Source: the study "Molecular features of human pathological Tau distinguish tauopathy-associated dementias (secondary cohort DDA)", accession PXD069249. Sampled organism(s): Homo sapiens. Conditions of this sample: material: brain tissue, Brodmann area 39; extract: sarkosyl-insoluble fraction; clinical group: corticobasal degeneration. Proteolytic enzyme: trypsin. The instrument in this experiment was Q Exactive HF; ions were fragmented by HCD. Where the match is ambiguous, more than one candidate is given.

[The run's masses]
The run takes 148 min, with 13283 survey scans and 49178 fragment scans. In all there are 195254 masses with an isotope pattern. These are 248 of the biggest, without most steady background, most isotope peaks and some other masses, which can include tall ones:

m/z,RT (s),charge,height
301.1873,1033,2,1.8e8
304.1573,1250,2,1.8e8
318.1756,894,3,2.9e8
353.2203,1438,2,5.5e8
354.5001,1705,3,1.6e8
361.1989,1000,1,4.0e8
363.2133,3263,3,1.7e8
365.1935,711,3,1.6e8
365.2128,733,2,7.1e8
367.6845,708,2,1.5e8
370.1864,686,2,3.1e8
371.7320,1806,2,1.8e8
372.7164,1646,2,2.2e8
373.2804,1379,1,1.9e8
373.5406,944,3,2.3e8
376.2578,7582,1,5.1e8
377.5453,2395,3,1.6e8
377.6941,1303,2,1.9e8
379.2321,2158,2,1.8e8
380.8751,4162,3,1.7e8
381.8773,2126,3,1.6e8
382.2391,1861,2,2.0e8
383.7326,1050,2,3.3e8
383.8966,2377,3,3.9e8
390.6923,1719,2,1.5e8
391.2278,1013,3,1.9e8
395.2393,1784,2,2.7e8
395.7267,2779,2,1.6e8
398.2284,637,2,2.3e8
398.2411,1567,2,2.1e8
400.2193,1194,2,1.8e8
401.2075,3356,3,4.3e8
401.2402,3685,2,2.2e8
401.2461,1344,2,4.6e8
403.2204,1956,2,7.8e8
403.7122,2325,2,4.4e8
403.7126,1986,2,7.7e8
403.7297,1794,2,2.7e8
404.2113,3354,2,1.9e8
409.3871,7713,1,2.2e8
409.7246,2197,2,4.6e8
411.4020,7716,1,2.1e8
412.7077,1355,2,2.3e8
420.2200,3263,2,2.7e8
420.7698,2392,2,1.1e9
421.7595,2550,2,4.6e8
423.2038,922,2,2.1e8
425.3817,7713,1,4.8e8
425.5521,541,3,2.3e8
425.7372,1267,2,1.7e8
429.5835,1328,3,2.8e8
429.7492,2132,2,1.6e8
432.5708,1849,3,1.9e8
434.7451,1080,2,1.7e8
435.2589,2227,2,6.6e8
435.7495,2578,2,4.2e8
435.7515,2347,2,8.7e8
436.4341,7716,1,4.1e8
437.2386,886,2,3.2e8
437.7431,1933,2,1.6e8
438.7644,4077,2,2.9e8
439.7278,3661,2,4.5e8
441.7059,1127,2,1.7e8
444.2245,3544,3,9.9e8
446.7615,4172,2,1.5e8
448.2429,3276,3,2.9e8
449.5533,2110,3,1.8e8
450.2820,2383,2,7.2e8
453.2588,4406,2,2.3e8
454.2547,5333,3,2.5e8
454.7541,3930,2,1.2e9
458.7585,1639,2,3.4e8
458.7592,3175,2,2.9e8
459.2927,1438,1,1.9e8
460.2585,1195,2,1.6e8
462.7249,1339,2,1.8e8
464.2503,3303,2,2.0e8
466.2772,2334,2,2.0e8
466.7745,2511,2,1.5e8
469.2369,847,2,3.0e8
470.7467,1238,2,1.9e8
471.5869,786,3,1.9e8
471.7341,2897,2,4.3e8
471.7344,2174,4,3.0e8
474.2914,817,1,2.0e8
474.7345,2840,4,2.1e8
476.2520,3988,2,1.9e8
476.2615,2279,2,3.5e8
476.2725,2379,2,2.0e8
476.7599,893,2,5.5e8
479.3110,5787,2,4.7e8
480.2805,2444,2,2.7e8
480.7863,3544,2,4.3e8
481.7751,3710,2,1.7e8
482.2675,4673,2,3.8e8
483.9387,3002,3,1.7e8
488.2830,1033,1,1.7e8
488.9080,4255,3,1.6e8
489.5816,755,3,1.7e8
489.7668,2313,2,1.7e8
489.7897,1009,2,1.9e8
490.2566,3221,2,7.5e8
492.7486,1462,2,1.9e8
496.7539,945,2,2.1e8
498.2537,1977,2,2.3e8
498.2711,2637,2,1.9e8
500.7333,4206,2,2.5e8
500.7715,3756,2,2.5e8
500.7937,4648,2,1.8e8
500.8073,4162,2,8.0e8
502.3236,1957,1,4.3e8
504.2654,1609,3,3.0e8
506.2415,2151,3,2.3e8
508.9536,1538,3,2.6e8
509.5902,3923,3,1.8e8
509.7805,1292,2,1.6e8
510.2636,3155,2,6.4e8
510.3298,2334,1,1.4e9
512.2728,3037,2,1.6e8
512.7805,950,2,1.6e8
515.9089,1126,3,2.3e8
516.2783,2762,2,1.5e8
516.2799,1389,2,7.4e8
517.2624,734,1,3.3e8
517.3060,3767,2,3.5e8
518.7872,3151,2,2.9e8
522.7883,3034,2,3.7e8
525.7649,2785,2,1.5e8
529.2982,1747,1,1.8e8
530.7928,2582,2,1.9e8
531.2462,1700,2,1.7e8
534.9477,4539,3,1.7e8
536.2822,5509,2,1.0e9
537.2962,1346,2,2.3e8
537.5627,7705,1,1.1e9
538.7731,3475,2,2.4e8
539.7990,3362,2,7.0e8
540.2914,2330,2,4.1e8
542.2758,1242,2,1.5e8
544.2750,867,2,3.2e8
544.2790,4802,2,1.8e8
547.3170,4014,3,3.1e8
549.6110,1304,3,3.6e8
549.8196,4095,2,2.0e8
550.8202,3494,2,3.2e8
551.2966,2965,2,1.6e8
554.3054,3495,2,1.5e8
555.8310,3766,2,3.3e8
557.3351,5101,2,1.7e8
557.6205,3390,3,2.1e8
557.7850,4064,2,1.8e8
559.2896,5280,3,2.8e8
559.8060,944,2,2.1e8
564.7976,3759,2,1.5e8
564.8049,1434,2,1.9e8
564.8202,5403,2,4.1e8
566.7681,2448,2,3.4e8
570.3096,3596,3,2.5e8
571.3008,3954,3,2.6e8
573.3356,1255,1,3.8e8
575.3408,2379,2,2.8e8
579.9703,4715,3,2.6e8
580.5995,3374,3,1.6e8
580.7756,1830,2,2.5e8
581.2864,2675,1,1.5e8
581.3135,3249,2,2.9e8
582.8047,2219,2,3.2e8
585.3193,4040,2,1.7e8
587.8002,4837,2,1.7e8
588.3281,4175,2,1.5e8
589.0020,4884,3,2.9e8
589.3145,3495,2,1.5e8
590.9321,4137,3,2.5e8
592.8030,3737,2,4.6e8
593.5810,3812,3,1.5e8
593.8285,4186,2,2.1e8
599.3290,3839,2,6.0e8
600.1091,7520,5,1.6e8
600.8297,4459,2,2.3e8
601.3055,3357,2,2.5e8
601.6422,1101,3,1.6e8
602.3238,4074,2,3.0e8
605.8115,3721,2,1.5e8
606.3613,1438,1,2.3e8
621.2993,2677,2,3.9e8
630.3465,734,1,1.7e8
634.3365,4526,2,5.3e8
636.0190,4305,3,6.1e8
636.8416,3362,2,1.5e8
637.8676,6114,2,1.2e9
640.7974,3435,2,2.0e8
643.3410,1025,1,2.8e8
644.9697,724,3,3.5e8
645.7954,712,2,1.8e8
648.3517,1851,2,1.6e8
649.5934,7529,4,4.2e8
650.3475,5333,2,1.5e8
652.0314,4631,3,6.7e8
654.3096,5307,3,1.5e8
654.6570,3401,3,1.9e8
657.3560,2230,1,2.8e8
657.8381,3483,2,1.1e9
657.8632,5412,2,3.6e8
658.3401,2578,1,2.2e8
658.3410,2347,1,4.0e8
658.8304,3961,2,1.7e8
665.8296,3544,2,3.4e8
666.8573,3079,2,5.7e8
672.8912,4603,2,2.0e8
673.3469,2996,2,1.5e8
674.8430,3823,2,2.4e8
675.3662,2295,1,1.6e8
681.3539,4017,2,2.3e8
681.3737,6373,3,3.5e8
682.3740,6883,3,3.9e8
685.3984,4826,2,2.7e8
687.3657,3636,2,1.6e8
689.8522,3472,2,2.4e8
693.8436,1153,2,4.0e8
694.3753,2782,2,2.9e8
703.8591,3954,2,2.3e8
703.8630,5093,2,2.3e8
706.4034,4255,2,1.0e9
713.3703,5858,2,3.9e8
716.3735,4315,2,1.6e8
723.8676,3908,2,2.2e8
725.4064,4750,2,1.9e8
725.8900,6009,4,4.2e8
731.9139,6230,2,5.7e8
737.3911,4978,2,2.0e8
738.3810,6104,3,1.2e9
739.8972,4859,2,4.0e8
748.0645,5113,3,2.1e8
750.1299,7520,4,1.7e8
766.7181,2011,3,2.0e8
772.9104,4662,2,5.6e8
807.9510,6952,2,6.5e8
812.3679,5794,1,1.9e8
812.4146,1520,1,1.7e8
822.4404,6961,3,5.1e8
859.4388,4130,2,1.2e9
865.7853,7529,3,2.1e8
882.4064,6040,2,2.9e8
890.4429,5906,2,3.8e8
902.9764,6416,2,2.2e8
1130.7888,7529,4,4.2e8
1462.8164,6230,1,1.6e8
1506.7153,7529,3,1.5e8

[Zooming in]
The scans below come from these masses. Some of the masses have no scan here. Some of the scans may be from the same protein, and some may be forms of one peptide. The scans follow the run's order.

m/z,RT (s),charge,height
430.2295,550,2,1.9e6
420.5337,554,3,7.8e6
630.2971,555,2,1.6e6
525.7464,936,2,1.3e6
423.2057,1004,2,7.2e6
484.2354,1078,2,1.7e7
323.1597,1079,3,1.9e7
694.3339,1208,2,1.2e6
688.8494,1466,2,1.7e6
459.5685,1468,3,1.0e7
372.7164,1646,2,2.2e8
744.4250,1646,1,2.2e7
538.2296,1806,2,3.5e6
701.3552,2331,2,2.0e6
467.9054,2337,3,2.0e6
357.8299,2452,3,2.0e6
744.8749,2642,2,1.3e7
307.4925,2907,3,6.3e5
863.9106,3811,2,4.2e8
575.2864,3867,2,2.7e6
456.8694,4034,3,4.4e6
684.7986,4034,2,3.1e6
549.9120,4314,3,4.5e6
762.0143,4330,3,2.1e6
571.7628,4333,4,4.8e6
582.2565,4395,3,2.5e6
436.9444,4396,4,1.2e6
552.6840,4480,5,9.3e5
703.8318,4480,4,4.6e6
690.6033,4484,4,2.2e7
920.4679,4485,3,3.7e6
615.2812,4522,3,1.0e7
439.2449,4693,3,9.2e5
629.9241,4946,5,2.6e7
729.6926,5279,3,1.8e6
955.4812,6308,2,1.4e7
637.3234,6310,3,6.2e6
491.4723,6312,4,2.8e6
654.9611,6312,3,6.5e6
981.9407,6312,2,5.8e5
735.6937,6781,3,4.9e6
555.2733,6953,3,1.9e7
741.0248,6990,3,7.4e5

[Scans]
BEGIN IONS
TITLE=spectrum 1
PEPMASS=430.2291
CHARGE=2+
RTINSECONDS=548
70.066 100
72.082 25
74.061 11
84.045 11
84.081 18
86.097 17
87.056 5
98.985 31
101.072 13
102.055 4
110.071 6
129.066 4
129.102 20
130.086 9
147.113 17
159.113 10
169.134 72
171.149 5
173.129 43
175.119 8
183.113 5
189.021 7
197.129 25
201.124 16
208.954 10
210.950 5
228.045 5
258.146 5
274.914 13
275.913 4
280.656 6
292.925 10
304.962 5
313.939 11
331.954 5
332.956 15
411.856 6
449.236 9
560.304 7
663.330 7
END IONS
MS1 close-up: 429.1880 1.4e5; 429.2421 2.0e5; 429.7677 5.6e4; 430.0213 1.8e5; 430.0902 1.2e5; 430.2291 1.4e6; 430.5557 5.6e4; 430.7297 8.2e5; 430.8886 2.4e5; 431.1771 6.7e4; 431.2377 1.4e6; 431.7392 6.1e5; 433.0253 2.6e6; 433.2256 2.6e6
Ions assigned:
70.066 immonium P
72.082 immonium V
84.045 immonium Q-NH3
84.081 immonium K-NH3
101.072 immonium Q
129.102 y1-H2O
130.086 y1-NH3
147.113 y1
169.134 a2
197.129 b2
258.146 y2-NH3
449.236 y4
663.330 y6
First choice: PVVDSSQK (confidence 45%)
Source protein: Cytosolic acyl coenzyme A thioester hydrolase (ACOT7, O00154), if the peptide is right

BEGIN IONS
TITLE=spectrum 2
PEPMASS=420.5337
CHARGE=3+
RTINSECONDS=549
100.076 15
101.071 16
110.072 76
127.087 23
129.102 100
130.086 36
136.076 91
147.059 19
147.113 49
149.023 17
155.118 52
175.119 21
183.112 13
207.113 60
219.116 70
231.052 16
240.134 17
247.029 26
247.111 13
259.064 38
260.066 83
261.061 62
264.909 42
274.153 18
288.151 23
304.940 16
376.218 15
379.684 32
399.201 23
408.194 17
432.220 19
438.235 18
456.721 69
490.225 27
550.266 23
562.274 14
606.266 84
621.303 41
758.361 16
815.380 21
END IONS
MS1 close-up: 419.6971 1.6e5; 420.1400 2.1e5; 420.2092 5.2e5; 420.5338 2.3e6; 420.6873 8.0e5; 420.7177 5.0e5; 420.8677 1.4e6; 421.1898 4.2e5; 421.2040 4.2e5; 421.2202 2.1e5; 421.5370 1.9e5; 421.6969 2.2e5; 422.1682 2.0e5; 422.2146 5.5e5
Ions assigned:
101.071 immonium Q
110.072 immonium H
129.102 y1-H2O
130.086 y1-NH3
147.113 y1
183.112 b2-CH4SO
219.116 a2
247.111 b2
376.218 y3
379.684 y6++
399.201 p-CH4SO+++
408.194 y7++
438.235 b5-CH4SO
456.721 y8++
550.266 y4
621.303 y5
758.361 y6
815.380 y7
First choice: M[+15.9949]VTPGHAC[+71.0371]TQK (confidence 99%)
Source protein: Fructose-bisphosphate aldolase A (ALDOA, P04075)

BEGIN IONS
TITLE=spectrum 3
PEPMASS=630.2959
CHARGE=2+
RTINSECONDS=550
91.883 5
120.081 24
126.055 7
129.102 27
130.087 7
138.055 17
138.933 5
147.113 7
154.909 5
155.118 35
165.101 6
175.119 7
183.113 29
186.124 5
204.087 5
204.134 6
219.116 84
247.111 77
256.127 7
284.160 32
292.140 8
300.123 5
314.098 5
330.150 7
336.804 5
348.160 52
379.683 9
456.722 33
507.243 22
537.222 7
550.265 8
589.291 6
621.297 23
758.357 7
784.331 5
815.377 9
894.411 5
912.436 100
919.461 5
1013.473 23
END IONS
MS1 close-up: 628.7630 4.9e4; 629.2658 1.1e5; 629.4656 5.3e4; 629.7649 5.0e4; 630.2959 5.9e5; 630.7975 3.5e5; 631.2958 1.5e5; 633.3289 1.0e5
Same neutral mass as scan 2, at another charge and at about the same time. Recurring here: that scan's b2, y1, y4, y5, y6, y6++, y7 and y8++.
Ions assigned:
129.102 y1-H2O
130.087 y1-NH3
147.113 y1
183.113 b2-CH4SO
219.116 a2
247.111 b2
256.127 TPG internal
284.160 b3-CH4SO
292.140 PGH internal
330.150 b3-H2O
348.160 b3
379.683 y6++
456.722 y8++
507.243 y9++
537.222 PGHAC[+71.0371] internal
550.265 y4
621.297 y5
758.357 y6
815.377 y7
894.411 y8-H2O
912.436 y8
1013.473 y9
First choice: M[+15.9949]VTPGHAC[+71.0371]TQK (confidence 99%)
Source protein: Fructose-bisphosphate aldolase A (ALDOA, P04075)

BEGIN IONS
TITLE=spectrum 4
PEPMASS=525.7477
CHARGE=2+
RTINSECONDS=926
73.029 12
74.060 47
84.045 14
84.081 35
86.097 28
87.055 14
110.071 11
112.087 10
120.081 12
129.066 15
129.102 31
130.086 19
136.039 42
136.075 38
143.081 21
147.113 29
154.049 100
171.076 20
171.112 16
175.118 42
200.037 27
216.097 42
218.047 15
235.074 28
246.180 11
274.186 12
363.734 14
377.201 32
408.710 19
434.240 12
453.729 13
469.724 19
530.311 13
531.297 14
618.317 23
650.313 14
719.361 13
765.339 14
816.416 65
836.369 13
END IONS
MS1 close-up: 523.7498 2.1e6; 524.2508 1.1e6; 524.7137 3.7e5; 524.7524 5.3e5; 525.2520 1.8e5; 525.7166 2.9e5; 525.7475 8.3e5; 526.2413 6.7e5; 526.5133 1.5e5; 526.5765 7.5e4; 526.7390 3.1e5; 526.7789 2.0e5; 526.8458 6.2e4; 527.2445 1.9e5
Ions assigned:
74.060 immonium T
86.097 immonium L/I
112.087 immonium R-NH3
171.076 b2-CH4SO
175.118 y1
216.097 SGA internal
235.074 b2
408.710 y8++
618.317 y6
719.361 y7
816.416 y8
First choice: SM[+15.9949]PTSGALDR (confidence 99%)
Source protein: Phosphoglucomutase-1 (PGM1, P36871)

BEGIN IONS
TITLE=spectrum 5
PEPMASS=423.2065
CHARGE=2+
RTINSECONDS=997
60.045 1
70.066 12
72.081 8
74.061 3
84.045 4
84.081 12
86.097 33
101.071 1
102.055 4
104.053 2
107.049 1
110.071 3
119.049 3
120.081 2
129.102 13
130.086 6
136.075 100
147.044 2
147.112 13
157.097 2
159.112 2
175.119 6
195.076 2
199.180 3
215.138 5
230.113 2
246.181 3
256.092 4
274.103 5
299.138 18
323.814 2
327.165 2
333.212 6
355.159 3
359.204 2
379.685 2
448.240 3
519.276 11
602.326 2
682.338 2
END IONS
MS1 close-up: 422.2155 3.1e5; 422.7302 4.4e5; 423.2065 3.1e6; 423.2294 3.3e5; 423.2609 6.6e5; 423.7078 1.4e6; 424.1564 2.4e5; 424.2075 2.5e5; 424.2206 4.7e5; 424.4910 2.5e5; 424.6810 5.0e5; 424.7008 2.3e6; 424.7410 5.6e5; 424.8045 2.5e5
Ions assigned:
60.045 immonium S
72.081 immonium V
84.081 immonium K-NH3
129.102 y1-H2O
130.086 y1-NH3
136.075 immonium Y
147.112 y1
246.181 y2
256.092 ADS-H2O internal
274.103 ADS internal
299.138 a2
333.212 y3
448.240 y4
519.276 y5
682.338 y6
First choice: YYADSVK (confidence 99%)
Source protein: Immunoglobulin alpha-2 heavy chain (P0DOX2) (or a close relative)

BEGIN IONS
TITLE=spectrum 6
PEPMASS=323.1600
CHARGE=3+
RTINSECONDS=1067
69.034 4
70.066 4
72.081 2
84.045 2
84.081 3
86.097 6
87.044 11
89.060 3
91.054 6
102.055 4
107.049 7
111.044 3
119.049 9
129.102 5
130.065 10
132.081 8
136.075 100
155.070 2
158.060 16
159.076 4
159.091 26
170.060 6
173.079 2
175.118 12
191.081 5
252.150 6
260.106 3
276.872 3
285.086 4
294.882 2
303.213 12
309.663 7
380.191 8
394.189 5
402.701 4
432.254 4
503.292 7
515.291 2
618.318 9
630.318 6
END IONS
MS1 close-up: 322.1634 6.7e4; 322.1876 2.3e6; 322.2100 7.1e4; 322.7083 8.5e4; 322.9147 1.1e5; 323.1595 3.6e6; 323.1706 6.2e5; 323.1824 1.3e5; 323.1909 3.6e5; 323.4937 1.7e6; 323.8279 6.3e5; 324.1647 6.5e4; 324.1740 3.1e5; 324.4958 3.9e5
Ions assigned:
84.045 immonium E-H2O
84.081 immonium K-NH3
102.055 immonium E
136.075 immonium Y
159.091 immonium W
175.118 y1
252.150 y4++
303.213 y2
309.663 y5++
394.189 y6-NH3++
402.701 y6++
432.254 y3
503.292 y4
618.318 y5
First choice: YWDAEKR (confidence 99%)
Source protein: Aspartate aminotransferase, cytoplasmic (GOT1, P17174)

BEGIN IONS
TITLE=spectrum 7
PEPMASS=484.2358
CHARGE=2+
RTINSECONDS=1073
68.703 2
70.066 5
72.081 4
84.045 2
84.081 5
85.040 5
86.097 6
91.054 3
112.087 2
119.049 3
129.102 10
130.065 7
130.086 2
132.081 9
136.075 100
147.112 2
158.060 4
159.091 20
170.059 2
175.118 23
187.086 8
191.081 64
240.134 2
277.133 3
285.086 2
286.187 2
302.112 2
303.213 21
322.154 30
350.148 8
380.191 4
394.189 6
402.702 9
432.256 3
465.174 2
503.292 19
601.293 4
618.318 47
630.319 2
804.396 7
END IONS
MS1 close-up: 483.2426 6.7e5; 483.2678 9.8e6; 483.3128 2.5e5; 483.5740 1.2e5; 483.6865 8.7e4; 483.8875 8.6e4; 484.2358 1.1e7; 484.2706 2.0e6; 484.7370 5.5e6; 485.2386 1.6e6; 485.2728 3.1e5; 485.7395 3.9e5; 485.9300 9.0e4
The same neutral mass as scan 6, at another charge and at about the same time. Recurring here: scan 6's y1, y2, y3, y4, y5 and y6++.
Ions assigned:
84.045 immonium E-H2O
84.081 immonium K-NH3
112.087 immonium R-NH3
136.075 immonium Y
159.091 immonium W
175.118 y1
286.187 y2-NH3
302.112 WD internal
303.213 y2
322.154 a2
350.148 b2
394.189 y6-NH3++
402.702 y6++
432.256 y3
465.174 b3
503.292 y4
601.293 y5-NH3
618.318 y5
804.396 y6
First choice: YWDAEKR (confidence 99%)
Source protein: Aspartate aminotransferase, cytoplasmic (GOT1, P17174)

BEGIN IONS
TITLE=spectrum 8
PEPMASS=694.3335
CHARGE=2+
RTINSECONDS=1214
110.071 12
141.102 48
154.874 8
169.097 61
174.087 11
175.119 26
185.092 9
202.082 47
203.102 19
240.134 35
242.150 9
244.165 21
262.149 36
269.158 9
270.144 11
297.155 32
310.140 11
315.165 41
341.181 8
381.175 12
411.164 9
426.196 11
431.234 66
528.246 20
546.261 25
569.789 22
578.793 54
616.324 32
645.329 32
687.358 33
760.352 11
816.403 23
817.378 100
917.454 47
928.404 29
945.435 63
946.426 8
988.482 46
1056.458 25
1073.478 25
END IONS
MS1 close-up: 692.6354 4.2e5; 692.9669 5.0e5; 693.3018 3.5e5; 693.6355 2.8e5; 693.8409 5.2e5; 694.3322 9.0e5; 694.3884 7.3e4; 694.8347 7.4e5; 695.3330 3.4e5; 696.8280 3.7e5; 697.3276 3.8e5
Ions assigned:
174.087 a2
175.119 y1
202.082 b2
242.150 LQ internal
297.155 b3-H2O
315.165 b3
426.196 b4-NH3
431.234 y4
528.246 y5-H2O
546.261 y5
645.329 y6
760.352 y7
817.378 y8
928.404 y9-NH3
945.435 y9
1056.458 y10-NH3
First choice: NSLQQGDVDGAQR (confidence 99%)
Source protein: Proline-rich transmembrane protein 2 (PRRT2, Q7Z6L0)

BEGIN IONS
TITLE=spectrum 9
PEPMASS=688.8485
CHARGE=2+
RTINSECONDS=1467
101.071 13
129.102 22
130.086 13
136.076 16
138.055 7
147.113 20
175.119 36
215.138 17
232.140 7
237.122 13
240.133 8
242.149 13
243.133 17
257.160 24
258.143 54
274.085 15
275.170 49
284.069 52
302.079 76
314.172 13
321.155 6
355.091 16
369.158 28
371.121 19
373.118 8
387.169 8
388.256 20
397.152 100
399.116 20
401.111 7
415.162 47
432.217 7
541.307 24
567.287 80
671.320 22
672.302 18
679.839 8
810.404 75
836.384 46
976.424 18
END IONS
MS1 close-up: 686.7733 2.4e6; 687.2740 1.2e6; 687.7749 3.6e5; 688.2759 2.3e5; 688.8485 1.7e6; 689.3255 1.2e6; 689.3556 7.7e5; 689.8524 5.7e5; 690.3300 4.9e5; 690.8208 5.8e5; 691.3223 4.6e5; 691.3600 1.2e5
Ions assigned:
136.076 immonium Y
175.119 y1
215.138 a2
243.133 b2
314.172 b3
321.155 y2-NH3
432.217 b9-H2O++
541.307 b5
567.287 y5
679.839 p-H2O++
810.404 b8
836.384 y8
First choice: LEAARPGDAGTYR (confidence 90%)
Source protein: Immunoglobulin superfamily member 8 (IGSF8, Q969P0)

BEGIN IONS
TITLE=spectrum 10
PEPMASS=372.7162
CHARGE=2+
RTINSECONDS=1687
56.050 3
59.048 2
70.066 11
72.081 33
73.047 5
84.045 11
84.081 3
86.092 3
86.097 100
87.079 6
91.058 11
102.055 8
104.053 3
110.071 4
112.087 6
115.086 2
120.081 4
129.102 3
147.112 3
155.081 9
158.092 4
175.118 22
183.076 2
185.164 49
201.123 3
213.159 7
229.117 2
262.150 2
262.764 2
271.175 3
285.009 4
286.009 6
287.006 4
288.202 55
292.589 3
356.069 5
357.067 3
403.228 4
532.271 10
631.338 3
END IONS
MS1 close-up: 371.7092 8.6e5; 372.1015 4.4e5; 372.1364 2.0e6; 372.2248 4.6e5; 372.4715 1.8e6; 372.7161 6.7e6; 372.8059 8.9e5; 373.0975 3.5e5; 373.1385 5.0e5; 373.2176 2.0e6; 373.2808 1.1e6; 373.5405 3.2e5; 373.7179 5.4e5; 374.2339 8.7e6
Ions assigned:
72.081 immonium V
84.045 immonium E-H2O
84.081 immonium K-NH3
86.097 immonium L/I
102.055 immonium E
129.102 y1-H2O
147.112 y1
185.164 a2
201.123 VE-CO internal
213.159 b2
229.117 VE internal
403.228 y4
532.271 y5
631.338 y6
First choice: IVEAANK (confidence 90%)
Source protein: NADH dehydrogenase [ubiquinone] 1 alpha subcomplex assembly factor 2 (NDUFAF2, Q8N183)

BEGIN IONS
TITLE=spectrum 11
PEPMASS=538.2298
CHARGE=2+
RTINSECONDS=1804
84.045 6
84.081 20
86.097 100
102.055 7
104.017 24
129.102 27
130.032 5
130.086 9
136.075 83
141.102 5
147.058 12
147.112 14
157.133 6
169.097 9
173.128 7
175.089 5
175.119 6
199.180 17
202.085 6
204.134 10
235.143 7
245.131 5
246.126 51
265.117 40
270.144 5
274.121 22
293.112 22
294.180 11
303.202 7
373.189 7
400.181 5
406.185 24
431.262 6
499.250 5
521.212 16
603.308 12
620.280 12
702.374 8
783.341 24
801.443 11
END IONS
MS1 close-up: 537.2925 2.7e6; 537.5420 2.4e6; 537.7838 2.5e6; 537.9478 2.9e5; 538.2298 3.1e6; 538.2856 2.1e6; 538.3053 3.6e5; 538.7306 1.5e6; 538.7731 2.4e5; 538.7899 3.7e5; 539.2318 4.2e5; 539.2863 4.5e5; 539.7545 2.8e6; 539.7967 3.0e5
Ions assigned:
136.075 immonium Y
175.119 y1
265.117 a2
293.112 b2
406.185 y3
521.212 y4
620.280 y5
783.341 y6
First choice: YQ[+0.9840]YVDC[+71.0371]GR (confidence 98%)
Source protein: Transmembrane protein 106B (TMEM106B, Q9NUM4)

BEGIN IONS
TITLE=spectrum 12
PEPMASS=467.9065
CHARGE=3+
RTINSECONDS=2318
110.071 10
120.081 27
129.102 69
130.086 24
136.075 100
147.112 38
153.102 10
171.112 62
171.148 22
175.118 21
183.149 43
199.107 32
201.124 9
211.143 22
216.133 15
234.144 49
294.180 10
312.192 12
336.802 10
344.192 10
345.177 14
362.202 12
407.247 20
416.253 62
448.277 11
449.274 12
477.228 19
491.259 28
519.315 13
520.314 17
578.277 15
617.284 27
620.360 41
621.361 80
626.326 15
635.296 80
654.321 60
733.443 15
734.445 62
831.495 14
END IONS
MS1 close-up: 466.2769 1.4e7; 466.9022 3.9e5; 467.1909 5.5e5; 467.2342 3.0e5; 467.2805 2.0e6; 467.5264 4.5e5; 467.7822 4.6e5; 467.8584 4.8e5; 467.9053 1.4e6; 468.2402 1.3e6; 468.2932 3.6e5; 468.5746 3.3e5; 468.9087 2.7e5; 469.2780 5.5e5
Ions assigned:
120.081 immonium F
129.102 y1-H2O
130.086 y1-NH3
136.075 immonium Y
147.112 y1
171.112 LG internal
216.133 y2-H2O
234.144 y2
344.192 y3-H2O
345.177 y3-NH3
362.202 y3
477.228 y4
491.259 b5
578.277 y5
617.284 y6-H2O
626.326 a6
635.296 y6
654.321 b6
First choice: KAFSGYLGTDQSK (confidence 99%)
Source protein: S-formylglutathione hydrolase (ESD, P10768)

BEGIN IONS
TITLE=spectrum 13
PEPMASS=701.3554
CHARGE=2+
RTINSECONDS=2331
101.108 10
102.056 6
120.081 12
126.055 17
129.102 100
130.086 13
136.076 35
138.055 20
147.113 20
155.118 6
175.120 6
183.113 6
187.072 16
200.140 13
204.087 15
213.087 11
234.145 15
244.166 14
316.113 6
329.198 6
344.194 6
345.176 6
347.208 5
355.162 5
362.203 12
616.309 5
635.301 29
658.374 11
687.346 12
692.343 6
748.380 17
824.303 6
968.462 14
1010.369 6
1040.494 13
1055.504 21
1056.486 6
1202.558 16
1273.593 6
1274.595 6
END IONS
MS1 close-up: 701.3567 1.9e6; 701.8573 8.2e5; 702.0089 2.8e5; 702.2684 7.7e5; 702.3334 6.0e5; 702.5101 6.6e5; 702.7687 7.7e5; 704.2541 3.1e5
Same neutral mass as scan 12, in a different charge state and at about the same time. Shared peaks include scan 12's y1, y2, y3 and y6.
Ions assigned:
101.108 a1
120.081 immonium F
129.102 y1-H2O
130.086 y1-NH3
136.076 immonium Y
147.113 y1
183.113 b2-NH3
200.140 b2
234.145 y2
329.198 b3-H2O
344.194 y3-H2O
345.176 y3-NH3
347.208 b3
362.203 y3
635.301 y6
692.343 p-H2O++
748.380 y7
968.462 y9
1040.494 b10
1055.504 y10
1202.558 y11
1273.593 y12
1274.595 y12 13C
First choice: KAFSGYLGTDQSK (confidence 99%)
Source protein: S-formylglutathione hydrolase (ESD, P10768)

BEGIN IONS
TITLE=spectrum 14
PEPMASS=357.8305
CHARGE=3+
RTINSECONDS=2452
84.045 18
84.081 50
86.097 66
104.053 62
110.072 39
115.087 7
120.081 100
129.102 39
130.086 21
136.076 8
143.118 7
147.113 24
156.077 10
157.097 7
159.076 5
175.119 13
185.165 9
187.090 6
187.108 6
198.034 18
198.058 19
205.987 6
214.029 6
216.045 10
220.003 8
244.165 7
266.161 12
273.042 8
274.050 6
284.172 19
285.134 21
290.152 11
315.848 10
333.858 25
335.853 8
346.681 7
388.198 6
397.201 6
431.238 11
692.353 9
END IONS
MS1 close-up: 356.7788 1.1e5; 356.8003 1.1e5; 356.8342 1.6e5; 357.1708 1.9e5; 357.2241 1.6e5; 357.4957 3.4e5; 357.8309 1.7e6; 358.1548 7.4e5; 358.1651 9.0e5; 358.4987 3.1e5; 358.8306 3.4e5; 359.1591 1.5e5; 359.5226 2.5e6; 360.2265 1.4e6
Ions assigned:
84.081 immonium K-NH3
104.053 immonium M
110.072 immonium H
120.081 immonium F
129.102 y1-H2O
130.086 y1-NH3
147.113 y1
159.076 TG internal
266.161 y2-H2O
284.172 y2
285.134 FH internal
346.681 y6++
388.198 y7-H2O++
397.201 y7++
431.238 y3
692.353 y6
First choice: M[+15.9949]MTGGFFHK (confidence 60%); or MM[+15.9949]TGGFFHK (confidence 35%)
The site of the modification is ambiguous.
Source protein: 4-aminobutyrate aminotransferase, mitochondrial (ABAT, P80404)

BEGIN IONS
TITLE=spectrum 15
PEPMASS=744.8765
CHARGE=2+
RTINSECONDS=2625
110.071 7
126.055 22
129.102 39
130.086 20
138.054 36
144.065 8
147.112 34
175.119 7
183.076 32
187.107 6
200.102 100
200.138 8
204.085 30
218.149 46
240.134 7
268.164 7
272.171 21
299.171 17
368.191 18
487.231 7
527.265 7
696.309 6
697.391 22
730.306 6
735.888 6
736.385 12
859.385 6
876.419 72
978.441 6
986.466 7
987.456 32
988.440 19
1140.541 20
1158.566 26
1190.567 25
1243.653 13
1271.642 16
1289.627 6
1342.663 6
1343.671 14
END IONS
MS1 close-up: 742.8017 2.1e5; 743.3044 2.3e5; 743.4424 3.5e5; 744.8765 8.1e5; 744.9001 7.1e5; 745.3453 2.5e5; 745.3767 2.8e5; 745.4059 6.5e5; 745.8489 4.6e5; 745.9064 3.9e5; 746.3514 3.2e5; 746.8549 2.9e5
Ions assigned:
129.102 y1-H2O
130.086 y1-NH3
147.112 y1
183.076 b2-NH3
187.107 VS internal
200.102 b2
299.171 b3
368.191 b4-H2O
487.231 QPNF internal
859.385 y7-NH3
876.419 y7
986.466 y8-H2O
987.456 y8-NH3
1190.567 y10
1271.642 y11-H2O
First choice: AQVSVQPNFQQDK (confidence 90%)
Source protein: Prostaglandin-H2 D-isomerase (PTGDS, P41222)

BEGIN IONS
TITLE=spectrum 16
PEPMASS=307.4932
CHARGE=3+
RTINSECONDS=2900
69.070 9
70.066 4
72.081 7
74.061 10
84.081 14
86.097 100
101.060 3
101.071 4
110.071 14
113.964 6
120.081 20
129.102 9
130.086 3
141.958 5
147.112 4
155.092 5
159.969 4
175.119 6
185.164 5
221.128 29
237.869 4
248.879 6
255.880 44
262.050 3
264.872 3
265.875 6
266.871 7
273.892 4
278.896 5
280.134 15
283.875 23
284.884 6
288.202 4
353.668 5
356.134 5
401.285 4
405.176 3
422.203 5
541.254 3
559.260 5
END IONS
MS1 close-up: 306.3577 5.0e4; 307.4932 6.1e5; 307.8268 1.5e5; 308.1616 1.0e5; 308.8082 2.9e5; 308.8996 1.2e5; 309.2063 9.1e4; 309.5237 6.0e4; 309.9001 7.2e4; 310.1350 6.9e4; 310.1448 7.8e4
Ions assigned:
74.061 y1++
84.081 immonium K-NH3
86.097 immonium L/I
110.071 immonium H
120.081 immonium F
129.102 y1-H2O
130.086 y1-NH3
147.112 y1
280.134 y4++
353.668 y5++
356.134 HW[+31.9898] internal
405.176 y3-NH3
422.203 y3
541.254 y4-H2O
559.260 y4
First choice: ITFHW[+31.9898]GK (confidence 60%)
Source protein: Receptor-type tyrosine-protein phosphatase zeta (PTPRZ1, P23471), if the peptide is right

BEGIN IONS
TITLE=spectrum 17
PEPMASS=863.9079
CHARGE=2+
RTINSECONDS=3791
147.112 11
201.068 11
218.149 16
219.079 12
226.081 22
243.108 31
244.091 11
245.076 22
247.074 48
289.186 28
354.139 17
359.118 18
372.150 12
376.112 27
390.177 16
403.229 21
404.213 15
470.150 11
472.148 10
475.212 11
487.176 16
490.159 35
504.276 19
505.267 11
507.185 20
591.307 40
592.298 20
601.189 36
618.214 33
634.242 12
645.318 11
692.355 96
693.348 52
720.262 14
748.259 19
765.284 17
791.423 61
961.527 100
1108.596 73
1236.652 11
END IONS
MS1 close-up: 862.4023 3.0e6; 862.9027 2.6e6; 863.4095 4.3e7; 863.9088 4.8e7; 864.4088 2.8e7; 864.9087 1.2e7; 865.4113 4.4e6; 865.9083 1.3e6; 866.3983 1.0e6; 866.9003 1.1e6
Ions assigned: none made
First choice: unassigned

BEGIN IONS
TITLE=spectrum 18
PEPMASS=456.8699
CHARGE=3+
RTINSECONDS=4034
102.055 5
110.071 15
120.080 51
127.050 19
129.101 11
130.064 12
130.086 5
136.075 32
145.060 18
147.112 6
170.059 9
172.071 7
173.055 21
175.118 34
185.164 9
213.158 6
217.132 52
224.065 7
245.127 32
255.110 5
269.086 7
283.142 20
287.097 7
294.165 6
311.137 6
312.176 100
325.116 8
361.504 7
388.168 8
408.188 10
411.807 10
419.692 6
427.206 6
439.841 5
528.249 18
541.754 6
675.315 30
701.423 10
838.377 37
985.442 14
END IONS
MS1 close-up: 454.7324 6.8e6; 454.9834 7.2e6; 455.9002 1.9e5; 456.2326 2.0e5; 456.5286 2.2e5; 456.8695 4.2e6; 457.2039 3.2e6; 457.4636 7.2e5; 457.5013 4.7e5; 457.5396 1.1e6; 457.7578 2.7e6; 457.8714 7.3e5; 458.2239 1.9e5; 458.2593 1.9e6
Ions assigned:
110.071 immonium H
120.080 immonium F
136.075 immonium Y
145.060 a2
172.071 GN internal
173.055 b2
175.118 y1
217.132 PF-CO internal
245.127 PF internal
269.086 b3-H2O
283.142 FY-CO internal
287.097 b3
294.165 y2-H2O
311.137 FY internal
312.176 y2
361.504 y8+++
408.188 PFY internal
419.692 y6++
427.206 y3
528.249 y4
541.754 y8++
675.315 y5
838.377 y6
985.442 y7
First choice: DGNPFYFTDHR (confidence 99%)
Source protein: Neural cell adhesion molecule L1-like protein (CHL1, O00533)

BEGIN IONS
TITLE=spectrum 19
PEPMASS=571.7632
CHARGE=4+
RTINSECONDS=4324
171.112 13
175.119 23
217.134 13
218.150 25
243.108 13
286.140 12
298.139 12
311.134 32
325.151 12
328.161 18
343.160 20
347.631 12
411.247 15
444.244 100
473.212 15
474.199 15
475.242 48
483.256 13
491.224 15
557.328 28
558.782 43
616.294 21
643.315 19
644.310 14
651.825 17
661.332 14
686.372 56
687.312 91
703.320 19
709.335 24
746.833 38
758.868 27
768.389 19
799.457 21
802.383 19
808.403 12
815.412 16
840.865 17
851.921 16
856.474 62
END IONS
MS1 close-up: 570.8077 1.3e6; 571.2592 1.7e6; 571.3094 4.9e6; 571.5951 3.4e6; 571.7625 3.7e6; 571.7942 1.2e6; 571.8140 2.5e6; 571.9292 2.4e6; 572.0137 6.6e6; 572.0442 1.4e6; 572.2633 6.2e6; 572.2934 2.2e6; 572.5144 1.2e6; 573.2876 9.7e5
Ions assigned:
171.112 LG internal
175.119 y1
311.134 b3-NH3
328.161 b3
473.212 b4-H2O
474.199 b4-NH3
475.242 y3
491.224 b4
558.782 y9++
616.294 y10++
643.315 b6-H2O
644.310 b6-NH3
661.332 b6
687.312 y5
703.320 y11++
746.833 y12++
815.412 y6
840.865 y14++
First choice: QAQYLGMSC[+71.0371]DGPFKPDHYR (confidence 99%)
Source protein: Adenosylhomocysteinase (AHCY, P23526)

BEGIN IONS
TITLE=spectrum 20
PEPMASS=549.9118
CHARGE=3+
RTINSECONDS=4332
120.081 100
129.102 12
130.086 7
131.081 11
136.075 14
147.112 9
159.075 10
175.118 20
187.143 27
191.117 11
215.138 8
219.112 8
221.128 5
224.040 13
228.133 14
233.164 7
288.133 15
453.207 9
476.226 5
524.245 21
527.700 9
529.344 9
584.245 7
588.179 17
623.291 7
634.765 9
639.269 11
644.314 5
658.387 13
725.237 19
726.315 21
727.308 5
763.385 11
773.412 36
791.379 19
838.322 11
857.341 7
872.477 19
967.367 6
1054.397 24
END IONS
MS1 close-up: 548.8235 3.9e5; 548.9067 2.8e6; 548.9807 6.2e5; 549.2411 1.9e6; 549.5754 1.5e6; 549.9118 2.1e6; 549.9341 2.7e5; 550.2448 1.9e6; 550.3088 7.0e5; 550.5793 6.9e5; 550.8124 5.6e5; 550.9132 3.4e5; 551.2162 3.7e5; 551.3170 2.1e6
Ions assigned:
120.081 immonium F
136.075 immonium Y
175.118 y1
453.207 y3
476.226 b4
524.245 y4
623.291 b5
639.269 y5
763.385 a7
791.379 b7
857.341 y7
First choice: FGDRFPAMSDAYDR (confidence 99%)
Source protein: Purine nucleoside phosphorylase (PNP, P00491)

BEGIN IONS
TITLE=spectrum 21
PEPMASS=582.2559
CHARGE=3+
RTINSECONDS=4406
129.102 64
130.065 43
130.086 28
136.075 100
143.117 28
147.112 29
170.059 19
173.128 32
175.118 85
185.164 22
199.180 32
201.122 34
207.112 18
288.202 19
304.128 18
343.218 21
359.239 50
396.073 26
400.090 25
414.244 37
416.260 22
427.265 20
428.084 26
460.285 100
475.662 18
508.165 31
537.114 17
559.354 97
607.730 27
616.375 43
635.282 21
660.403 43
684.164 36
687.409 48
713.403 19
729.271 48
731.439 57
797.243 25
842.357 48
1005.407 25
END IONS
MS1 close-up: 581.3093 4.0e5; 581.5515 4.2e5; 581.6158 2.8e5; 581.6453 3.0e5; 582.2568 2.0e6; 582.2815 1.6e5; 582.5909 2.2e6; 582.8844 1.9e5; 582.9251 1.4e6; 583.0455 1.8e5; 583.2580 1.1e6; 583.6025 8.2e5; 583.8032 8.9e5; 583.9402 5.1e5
Ions assigned:
175.118 y1
207.112 a2
288.202 y2
359.239 y3
460.285 y4
559.354 y5
660.403 y6
731.439 y7
First choice: FSHEEIAM[+15.9949]ATVTALR and an iron(III) ion in place of three protons (+52.911 Da), position not fixed by the fragments (confidence 90%)
Source protein: Fructose-bisphosphate aldolase A (ALDOA, P04075)

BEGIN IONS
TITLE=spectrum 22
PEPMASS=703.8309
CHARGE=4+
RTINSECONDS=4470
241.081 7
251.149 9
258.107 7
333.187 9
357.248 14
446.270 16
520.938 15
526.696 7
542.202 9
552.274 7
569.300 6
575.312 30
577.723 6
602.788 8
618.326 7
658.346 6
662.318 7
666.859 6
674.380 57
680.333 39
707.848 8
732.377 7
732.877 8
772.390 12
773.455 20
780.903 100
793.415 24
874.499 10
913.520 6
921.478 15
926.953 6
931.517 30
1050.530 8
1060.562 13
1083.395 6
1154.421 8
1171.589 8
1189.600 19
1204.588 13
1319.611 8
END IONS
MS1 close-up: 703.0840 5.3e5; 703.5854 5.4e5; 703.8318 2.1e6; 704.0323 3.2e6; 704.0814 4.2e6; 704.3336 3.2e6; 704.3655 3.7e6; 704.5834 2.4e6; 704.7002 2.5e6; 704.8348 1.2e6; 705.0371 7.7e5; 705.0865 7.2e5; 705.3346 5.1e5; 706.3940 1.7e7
Ions assigned:
357.248 y3
520.938 y13+++
658.346 y11-NH3++
666.859 y11++
732.377 y12++
732.877 y12++ 13C
772.390 y13-NH3++
780.903 y13++
First choice: SLLSNVEGDNAVPMQHNNRPTQPLK + an iron(III) ion in place of three protons (+52.911 Da) (site open) (confidence 40%)
Source protein: Carbonic anhydrase 1 (CA1, P00915), if the peptide is right

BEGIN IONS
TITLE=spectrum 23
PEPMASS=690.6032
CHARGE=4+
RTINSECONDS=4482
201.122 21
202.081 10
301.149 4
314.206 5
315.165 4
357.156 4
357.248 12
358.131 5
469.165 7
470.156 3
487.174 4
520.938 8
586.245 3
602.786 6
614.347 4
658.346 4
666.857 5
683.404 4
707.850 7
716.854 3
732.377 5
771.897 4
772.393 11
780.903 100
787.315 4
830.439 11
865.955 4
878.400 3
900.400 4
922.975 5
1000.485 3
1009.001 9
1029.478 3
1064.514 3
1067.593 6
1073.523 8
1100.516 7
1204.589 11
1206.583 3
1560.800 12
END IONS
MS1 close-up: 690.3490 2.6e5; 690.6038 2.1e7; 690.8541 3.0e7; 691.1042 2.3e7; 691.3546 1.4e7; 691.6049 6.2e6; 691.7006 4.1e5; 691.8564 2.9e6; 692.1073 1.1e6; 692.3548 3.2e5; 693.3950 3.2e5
Ions assigned:
201.122 b2
202.081 SN internal
301.149 SNV internal
314.206 b3
315.165 LSN internal
357.156 PMQ internal
357.248 y3
358.131 GDNA internal
520.938 y13+++
614.347 b6
658.346 y11-NH3++
666.857 y11++
683.404 y6
732.377 y12++
771.897 y13-H2O++
772.393 y13-NH3++
780.903 y13++
830.439 y14++
865.955 y15++
922.975 y16++
1000.485 y18-NH3++
1009.001 y18++
1029.478 b10
1064.514 y19-H2O++
1067.593 y9
1073.523 y19++
1100.516 b11
1560.800 y13
First choice: SLLSNVEGDNAVPMQHNNRPTQPLK (confidence 99%)
Source protein: Carbonic anhydrase 1 (CA1, P00915)

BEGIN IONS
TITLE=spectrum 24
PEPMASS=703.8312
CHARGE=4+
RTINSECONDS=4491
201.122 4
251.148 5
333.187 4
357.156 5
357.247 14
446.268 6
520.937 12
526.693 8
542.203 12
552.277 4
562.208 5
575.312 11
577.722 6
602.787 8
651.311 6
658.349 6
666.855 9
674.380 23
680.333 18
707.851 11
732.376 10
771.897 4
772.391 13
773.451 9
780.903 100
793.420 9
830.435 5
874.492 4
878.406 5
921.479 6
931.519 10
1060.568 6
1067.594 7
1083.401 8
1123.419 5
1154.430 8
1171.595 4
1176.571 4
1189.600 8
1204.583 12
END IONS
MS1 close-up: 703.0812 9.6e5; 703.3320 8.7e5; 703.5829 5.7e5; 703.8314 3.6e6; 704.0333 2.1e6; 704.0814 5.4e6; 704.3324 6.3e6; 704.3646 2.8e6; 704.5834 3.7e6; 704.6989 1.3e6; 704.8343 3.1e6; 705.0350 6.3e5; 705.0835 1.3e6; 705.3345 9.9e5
Ions assigned:
201.122 b2
357.156 PMQ internal
357.247 y3
520.937 y13+++
658.349 y11-NH3++
666.855 y11++
732.376 y12++
771.897 y13-H2O++
772.391 y13-NH3++
780.903 y13++
830.435 y14++
1067.594 y9
First choice: SLLSNVEGDNAVPMQHNNRPTQPLK + an iron(III) ion in place of three protons (+52.911 Da) (site open) (confidence 40%)
Source protein: Carbonic anhydrase 1 (CA1, P00915), if the peptide is right

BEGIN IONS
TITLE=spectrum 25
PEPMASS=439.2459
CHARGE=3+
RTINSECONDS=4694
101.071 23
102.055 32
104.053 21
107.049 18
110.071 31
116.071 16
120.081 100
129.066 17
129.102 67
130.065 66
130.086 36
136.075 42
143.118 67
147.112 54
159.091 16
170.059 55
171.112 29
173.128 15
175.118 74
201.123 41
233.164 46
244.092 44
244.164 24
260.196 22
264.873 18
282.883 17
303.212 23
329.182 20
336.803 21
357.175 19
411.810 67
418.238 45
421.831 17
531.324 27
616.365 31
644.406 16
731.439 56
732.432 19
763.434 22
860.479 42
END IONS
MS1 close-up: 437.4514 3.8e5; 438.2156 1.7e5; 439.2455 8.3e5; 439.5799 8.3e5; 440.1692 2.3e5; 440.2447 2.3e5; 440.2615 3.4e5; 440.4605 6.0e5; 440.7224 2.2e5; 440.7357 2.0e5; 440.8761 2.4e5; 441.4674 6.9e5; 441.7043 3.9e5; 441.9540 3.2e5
Ions assigned:
102.055 immonium E
129.102 y1-H2O
130.086 y1-NH3
143.118 a2
147.112 y1
171.112 b2
244.092 AGD internal
303.212 y2
357.175 AGDI internal
418.238 y3
531.324 y4
644.406 y5
731.439 y6
860.479 y7
First choice: VAGDIESLLDRK (confidence 99%)
Source protein: Voltage-dependent calcium channel subunit alpha-2/delta-2 (CACNA2D2, Q9NY47)

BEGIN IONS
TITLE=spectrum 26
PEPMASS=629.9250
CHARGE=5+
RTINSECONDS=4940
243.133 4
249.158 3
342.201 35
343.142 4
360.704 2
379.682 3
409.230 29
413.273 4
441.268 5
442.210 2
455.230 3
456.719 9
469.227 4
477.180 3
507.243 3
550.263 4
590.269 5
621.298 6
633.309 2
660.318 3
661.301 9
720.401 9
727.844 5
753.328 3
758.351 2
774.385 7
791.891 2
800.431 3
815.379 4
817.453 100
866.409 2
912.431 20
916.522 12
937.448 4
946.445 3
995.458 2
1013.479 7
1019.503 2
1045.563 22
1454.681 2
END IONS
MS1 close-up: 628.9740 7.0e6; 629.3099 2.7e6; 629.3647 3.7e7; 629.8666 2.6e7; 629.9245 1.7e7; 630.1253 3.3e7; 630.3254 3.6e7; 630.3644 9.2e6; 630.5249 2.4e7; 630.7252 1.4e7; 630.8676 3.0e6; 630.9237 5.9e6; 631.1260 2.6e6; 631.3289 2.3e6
Relative to scan 2, the neutral mass is about 1886.01 Da heavier. The peaks in common include scan 2's y4, y5, y6, y6++, y7 and y8++.
Ions assigned:
343.142 PNM internal
379.682 y6++
442.210 PNMV internal
456.719 y8++
469.227 b8++
477.180 SDHH internal
507.243 y9++
550.263 y4
621.298 y5
633.309 a6
660.318 b12-H2O++
661.301 b6
727.844 y13++
758.351 y6
774.385 b7
791.891 y14++
815.379 y7
912.431 y8
937.448 b8
995.458 y9-H2O
1013.479 y9
1454.681 y13
First choice: ALSDHHIYLEGTLLKPNMVTPGHAC[+71.0371]TQK (confidence 90%)
Source protein: Fructose-bisphosphate aldolase A (ALDOA, P04075)
Probable second peptide in the scan: VLEVPPVVYSR, 2+, precursor 629.36. Ions: b3 342.201, b4 441.268, y6 720.401, y7 817.453, y8 916.522, y9 1045.563

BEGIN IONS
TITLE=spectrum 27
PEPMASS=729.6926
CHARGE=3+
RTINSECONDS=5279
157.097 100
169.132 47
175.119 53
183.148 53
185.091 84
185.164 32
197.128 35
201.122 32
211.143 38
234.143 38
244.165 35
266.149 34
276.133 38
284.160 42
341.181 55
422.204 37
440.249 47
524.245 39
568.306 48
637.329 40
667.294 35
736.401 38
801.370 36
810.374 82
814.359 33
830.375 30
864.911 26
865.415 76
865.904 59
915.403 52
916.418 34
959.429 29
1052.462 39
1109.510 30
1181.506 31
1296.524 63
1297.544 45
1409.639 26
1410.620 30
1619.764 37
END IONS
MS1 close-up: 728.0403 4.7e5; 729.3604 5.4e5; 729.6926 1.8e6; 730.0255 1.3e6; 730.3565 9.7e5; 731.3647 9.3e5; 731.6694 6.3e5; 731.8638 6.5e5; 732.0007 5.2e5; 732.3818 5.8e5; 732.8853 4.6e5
Ions assigned:
157.097 a2
169.132 PV-CO internal
183.148 PI-CO internal
185.091 b2
197.128 PV internal
211.143 PI internal
234.143 y2
266.149 b3-H2O
284.160 b3
341.181 b4
422.204 y4
440.249 b5
568.306 b6
667.294 y6
801.370 y14-H2O++
810.374 y14++
814.359 y7
865.415 y15-H2O++
865.904 y15-NH3++
915.403 y8
1052.462 y9
1181.506 y10
1296.524 y11
1619.764 y14
First choice: SPVGVQPILN[+0.9840]EHTFC[+71.0371]AGMSK (confidence 98%)
Source protein: Haptoglobin (HP, P00738)

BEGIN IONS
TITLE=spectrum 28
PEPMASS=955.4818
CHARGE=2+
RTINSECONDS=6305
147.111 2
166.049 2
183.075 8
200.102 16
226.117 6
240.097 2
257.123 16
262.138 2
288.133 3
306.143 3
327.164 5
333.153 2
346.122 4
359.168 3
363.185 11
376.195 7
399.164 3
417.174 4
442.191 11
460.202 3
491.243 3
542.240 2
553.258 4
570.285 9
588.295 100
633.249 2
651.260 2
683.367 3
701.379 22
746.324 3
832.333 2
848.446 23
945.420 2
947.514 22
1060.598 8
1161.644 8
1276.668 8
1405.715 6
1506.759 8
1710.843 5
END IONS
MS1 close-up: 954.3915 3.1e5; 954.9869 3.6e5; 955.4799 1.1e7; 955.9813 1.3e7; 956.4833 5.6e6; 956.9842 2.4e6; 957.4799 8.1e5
Ions assigned:
147.111 y1
183.075 b2-NH3
200.102 b2
226.117 PQ internal
240.097 b3-NH3
257.123 b3
262.138 y2
288.133 GFT-H2O internal
306.143 GFT internal
327.164 PQT internal
333.153 QGF internal
346.122 TED internal
363.185 y3
442.191 PQTD internal
491.243 y4
570.285 y5-H2O
588.295 y5
683.367 y6-H2O
701.379 y6
848.446 y7
945.420 b9-H2O
947.514 y8
1060.598 y9
1161.644 y10
1276.668 y11
1405.715 y12
1506.759 y13
1710.843 y15
First choice: AQGFTEDTIVFLPQTDK (confidence 99%)
Source protein: Prostaglandin-H2 D-isomerase (PTGDS, P41222)

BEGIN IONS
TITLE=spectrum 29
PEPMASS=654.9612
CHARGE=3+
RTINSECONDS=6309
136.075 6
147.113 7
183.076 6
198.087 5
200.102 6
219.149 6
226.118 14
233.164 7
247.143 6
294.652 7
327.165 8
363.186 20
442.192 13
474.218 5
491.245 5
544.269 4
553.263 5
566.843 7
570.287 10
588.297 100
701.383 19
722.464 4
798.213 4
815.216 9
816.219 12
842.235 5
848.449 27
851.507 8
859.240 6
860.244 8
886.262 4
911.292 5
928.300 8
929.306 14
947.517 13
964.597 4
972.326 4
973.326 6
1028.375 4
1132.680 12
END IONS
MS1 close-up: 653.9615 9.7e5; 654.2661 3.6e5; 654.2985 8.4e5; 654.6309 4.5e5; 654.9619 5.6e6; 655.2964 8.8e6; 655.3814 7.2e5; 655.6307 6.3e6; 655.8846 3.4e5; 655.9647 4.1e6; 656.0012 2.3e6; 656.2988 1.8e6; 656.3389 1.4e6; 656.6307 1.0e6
Against scan 28, this peptide measures about 52.91 Da heavier. The peaks in common include that scan's b2, y1, y3, y4, y5, y6, y7 and y8.
Ions assigned:
147.113 y1
183.076 b2-NH3
200.102 b2
219.149 VF-CO internal
226.118 PQ internal
247.143 VF internal
294.652 y5++
327.165 PQT internal
363.186 y3
442.192 PQTD internal
474.218 y4-NH3
491.245 y4
570.287 y5-H2O
588.297 y5
701.383 y6
848.449 y7
947.517 y8
First choice: AQGFTEDTIVFLPQTDK, carrying an iron(III) ion in place of three protons (+52.911 Da) at an undetermined site (confidence 90%)
Source protein: Prostaglandin-H2 D-isomerase (PTGDS, P41222)

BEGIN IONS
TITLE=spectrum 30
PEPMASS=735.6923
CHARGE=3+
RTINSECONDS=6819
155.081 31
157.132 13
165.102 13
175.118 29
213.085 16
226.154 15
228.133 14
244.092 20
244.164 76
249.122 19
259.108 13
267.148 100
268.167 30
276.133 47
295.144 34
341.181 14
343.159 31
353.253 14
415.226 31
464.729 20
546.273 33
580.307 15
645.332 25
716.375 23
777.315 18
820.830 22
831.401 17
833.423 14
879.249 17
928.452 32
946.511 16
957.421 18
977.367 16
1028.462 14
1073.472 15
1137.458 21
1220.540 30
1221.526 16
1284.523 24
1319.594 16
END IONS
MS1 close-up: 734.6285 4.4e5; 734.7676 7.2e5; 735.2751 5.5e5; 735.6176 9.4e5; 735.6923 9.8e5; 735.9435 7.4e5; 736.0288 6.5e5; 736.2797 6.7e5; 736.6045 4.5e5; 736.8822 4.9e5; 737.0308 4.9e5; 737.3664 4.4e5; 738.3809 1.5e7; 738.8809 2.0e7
Ions assigned:
155.081 b2
175.118 y1
268.167 b3
1137.458 y9
1284.523 y10
1319.594 y11-CH4SO
First choice: GPLLVQDVVFTDEM[+15.9949]AHFDR (confidence 40%)
Source protein: Catalase (CAT, P04040), if the peptide is right

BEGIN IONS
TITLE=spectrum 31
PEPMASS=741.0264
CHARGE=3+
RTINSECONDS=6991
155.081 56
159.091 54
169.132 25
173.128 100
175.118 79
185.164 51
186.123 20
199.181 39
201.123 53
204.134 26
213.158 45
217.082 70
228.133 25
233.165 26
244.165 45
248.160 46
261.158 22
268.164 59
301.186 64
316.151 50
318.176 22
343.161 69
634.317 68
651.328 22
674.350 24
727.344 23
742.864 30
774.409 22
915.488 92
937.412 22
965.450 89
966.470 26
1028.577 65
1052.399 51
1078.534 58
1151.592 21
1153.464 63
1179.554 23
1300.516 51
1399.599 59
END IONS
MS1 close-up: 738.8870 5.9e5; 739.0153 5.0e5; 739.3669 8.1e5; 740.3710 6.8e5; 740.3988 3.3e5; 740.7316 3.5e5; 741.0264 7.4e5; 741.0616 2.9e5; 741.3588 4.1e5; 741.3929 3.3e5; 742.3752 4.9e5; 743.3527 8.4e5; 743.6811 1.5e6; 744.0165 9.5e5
Ions assigned:
155.081 b2
175.118 y1
268.164 b3
343.161 VQD internal
966.470 b17++
1052.399 y8
1153.464 y9
1300.516 y10
1399.599 y11
First choice: GPLLVQDVVFTDEM[+15.9949]AH[+15.9949]FDR (confidence 35%)
Source protein: Catalase (CAT, P04040), if the peptide is right

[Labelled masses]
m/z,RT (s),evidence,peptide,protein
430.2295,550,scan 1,PVVDSSQK (only a guess),"ACOT7, if the peptide is right"
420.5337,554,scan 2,M[+15.9949]VTPGHAC[+71.0371]TQK,ALDOA
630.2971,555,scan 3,M[+15.9949]VTPGHAC[+71.0371]TQK,ALDOA
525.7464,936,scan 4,SM[+15.9949]PTSGALDR,PGM1
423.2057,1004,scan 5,YYADSVK,Immunoglobulin alpha-2 heavy chain (P0DOX2) (or a close relative)
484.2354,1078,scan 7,YWDAEKR,GOT1
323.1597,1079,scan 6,YWDAEKR,GOT1
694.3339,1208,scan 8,NSLQQGDVDGAQR,PRRT2
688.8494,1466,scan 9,LEAARPGDAGTYR,IGSF8
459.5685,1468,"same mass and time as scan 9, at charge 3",LEAARPGDAGTYR,IGSF8
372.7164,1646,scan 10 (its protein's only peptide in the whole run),IVEAANK,NDUFAF2 (rests on one peptide)
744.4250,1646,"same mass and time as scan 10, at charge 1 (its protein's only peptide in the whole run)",IVEAANK,NDUFAF2 (rests on one peptide)
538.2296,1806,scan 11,YQ[+0.9840]YVDC[+71.0371]GR,TMEM106B
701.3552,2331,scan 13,KAFSGYLGTDQSK,ESD
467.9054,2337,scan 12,KAFSGYLGTDQSK,ESD
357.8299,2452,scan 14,M[+15.9949]MTGGFFHK (site uncertain),ABAT
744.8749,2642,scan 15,AQVSVQPNFQQDK,PTGDS
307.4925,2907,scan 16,ITFHW[+31.9898]GK (uncertain),"PTPRZ1, if the peptide is right"
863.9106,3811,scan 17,unknown,-
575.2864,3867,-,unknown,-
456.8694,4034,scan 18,DGNPFYFTDHR,CHL1
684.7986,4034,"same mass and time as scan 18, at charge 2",DGNPFYFTDHR,CHL1
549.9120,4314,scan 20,FGDRFPAMSDAYDR,PNP
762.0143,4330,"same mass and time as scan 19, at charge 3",QAQYLGMSC[+71.0371]DGPFKPDHYR,AHCY
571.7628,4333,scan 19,QAQYLGMSC[+71.0371]DGPFKPDHYR,AHCY
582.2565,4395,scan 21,"FSHEEIAM[+15.9949]ATVTALR and an iron(III) ion in place of three protons (+52.911 Da), position not fixed by the fragments",ALDOA
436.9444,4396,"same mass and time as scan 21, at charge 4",FSHEEIAM[+15.9949]ATVTALR with an iron(III) ion in place of three protons (+52.911 Da); the site is not settled,ALDOA
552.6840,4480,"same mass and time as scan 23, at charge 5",SLLSNVEGDNAVPMQHNNRPTQPLK,CA1
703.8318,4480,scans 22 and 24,SLLSNVEGDNAVPMQHNNRPTQPLK with an iron(III) ion in place of three protons (+52.911 Da) (unlocalised) (only a guess),"CA1, if the peptide is right"
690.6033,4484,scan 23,SLLSNVEGDNAVPMQHNNRPTQPLK,CA1
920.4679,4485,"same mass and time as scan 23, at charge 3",SLLSNVEGDNAVPMQHNNRPTQPLK,CA1
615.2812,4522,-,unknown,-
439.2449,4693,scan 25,VAGDIESLLDRK,CACNA2D2
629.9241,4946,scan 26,ALSDHHIYLEGTLLKPNMVTPGHAC[+71.0371]TQK,ALDOA
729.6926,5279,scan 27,SPVGVQPILN[+0.9840]EHTFC[+71.0371]AGMSK,HP
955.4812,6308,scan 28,AQGFTEDTIVFLPQTDK,PTGDS
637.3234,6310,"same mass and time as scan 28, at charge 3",AQGFTEDTIVFLPQTDK,PTGDS
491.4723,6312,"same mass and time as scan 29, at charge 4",AQGFTEDTIVFLPQTDK + an iron(III) ion in place of three protons (+52.911 Da) (site open),PTGDS
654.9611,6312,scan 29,"AQGFTEDTIVFLPQTDK plus an iron(III) ion in place of three protons (+52.911 Da), site not determined",PTGDS
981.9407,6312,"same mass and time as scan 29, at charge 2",AQGFTEDTIVFLPQTDK with an iron(III) ion in place of three protons (+52.911 Da) (unlocalised),PTGDS
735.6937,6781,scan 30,GPLLVQDVVFTDEM[+15.9949]AHFDR (only a guess),"CAT, if the peptide is right"
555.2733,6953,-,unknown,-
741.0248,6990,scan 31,GPLLVQDVVFTDEM[+15.9949]AH[+15.9949]FDR (only a guess),"CAT, if the peptide is right"

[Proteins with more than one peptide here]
- Scans 2, 3, 21 and 26: 3 peptides of Fructose-bisphosphate aldolase A (ALDOA, P04075). These scans cover residues 216-258 of its 364 residues.
- Scans 15, 28 and 29: 2 peptides of Prostaglandin-H2 D-isomerase (PTGDS, P41222). These scans cover residues 26-38 and 169-185 of its 190 residues.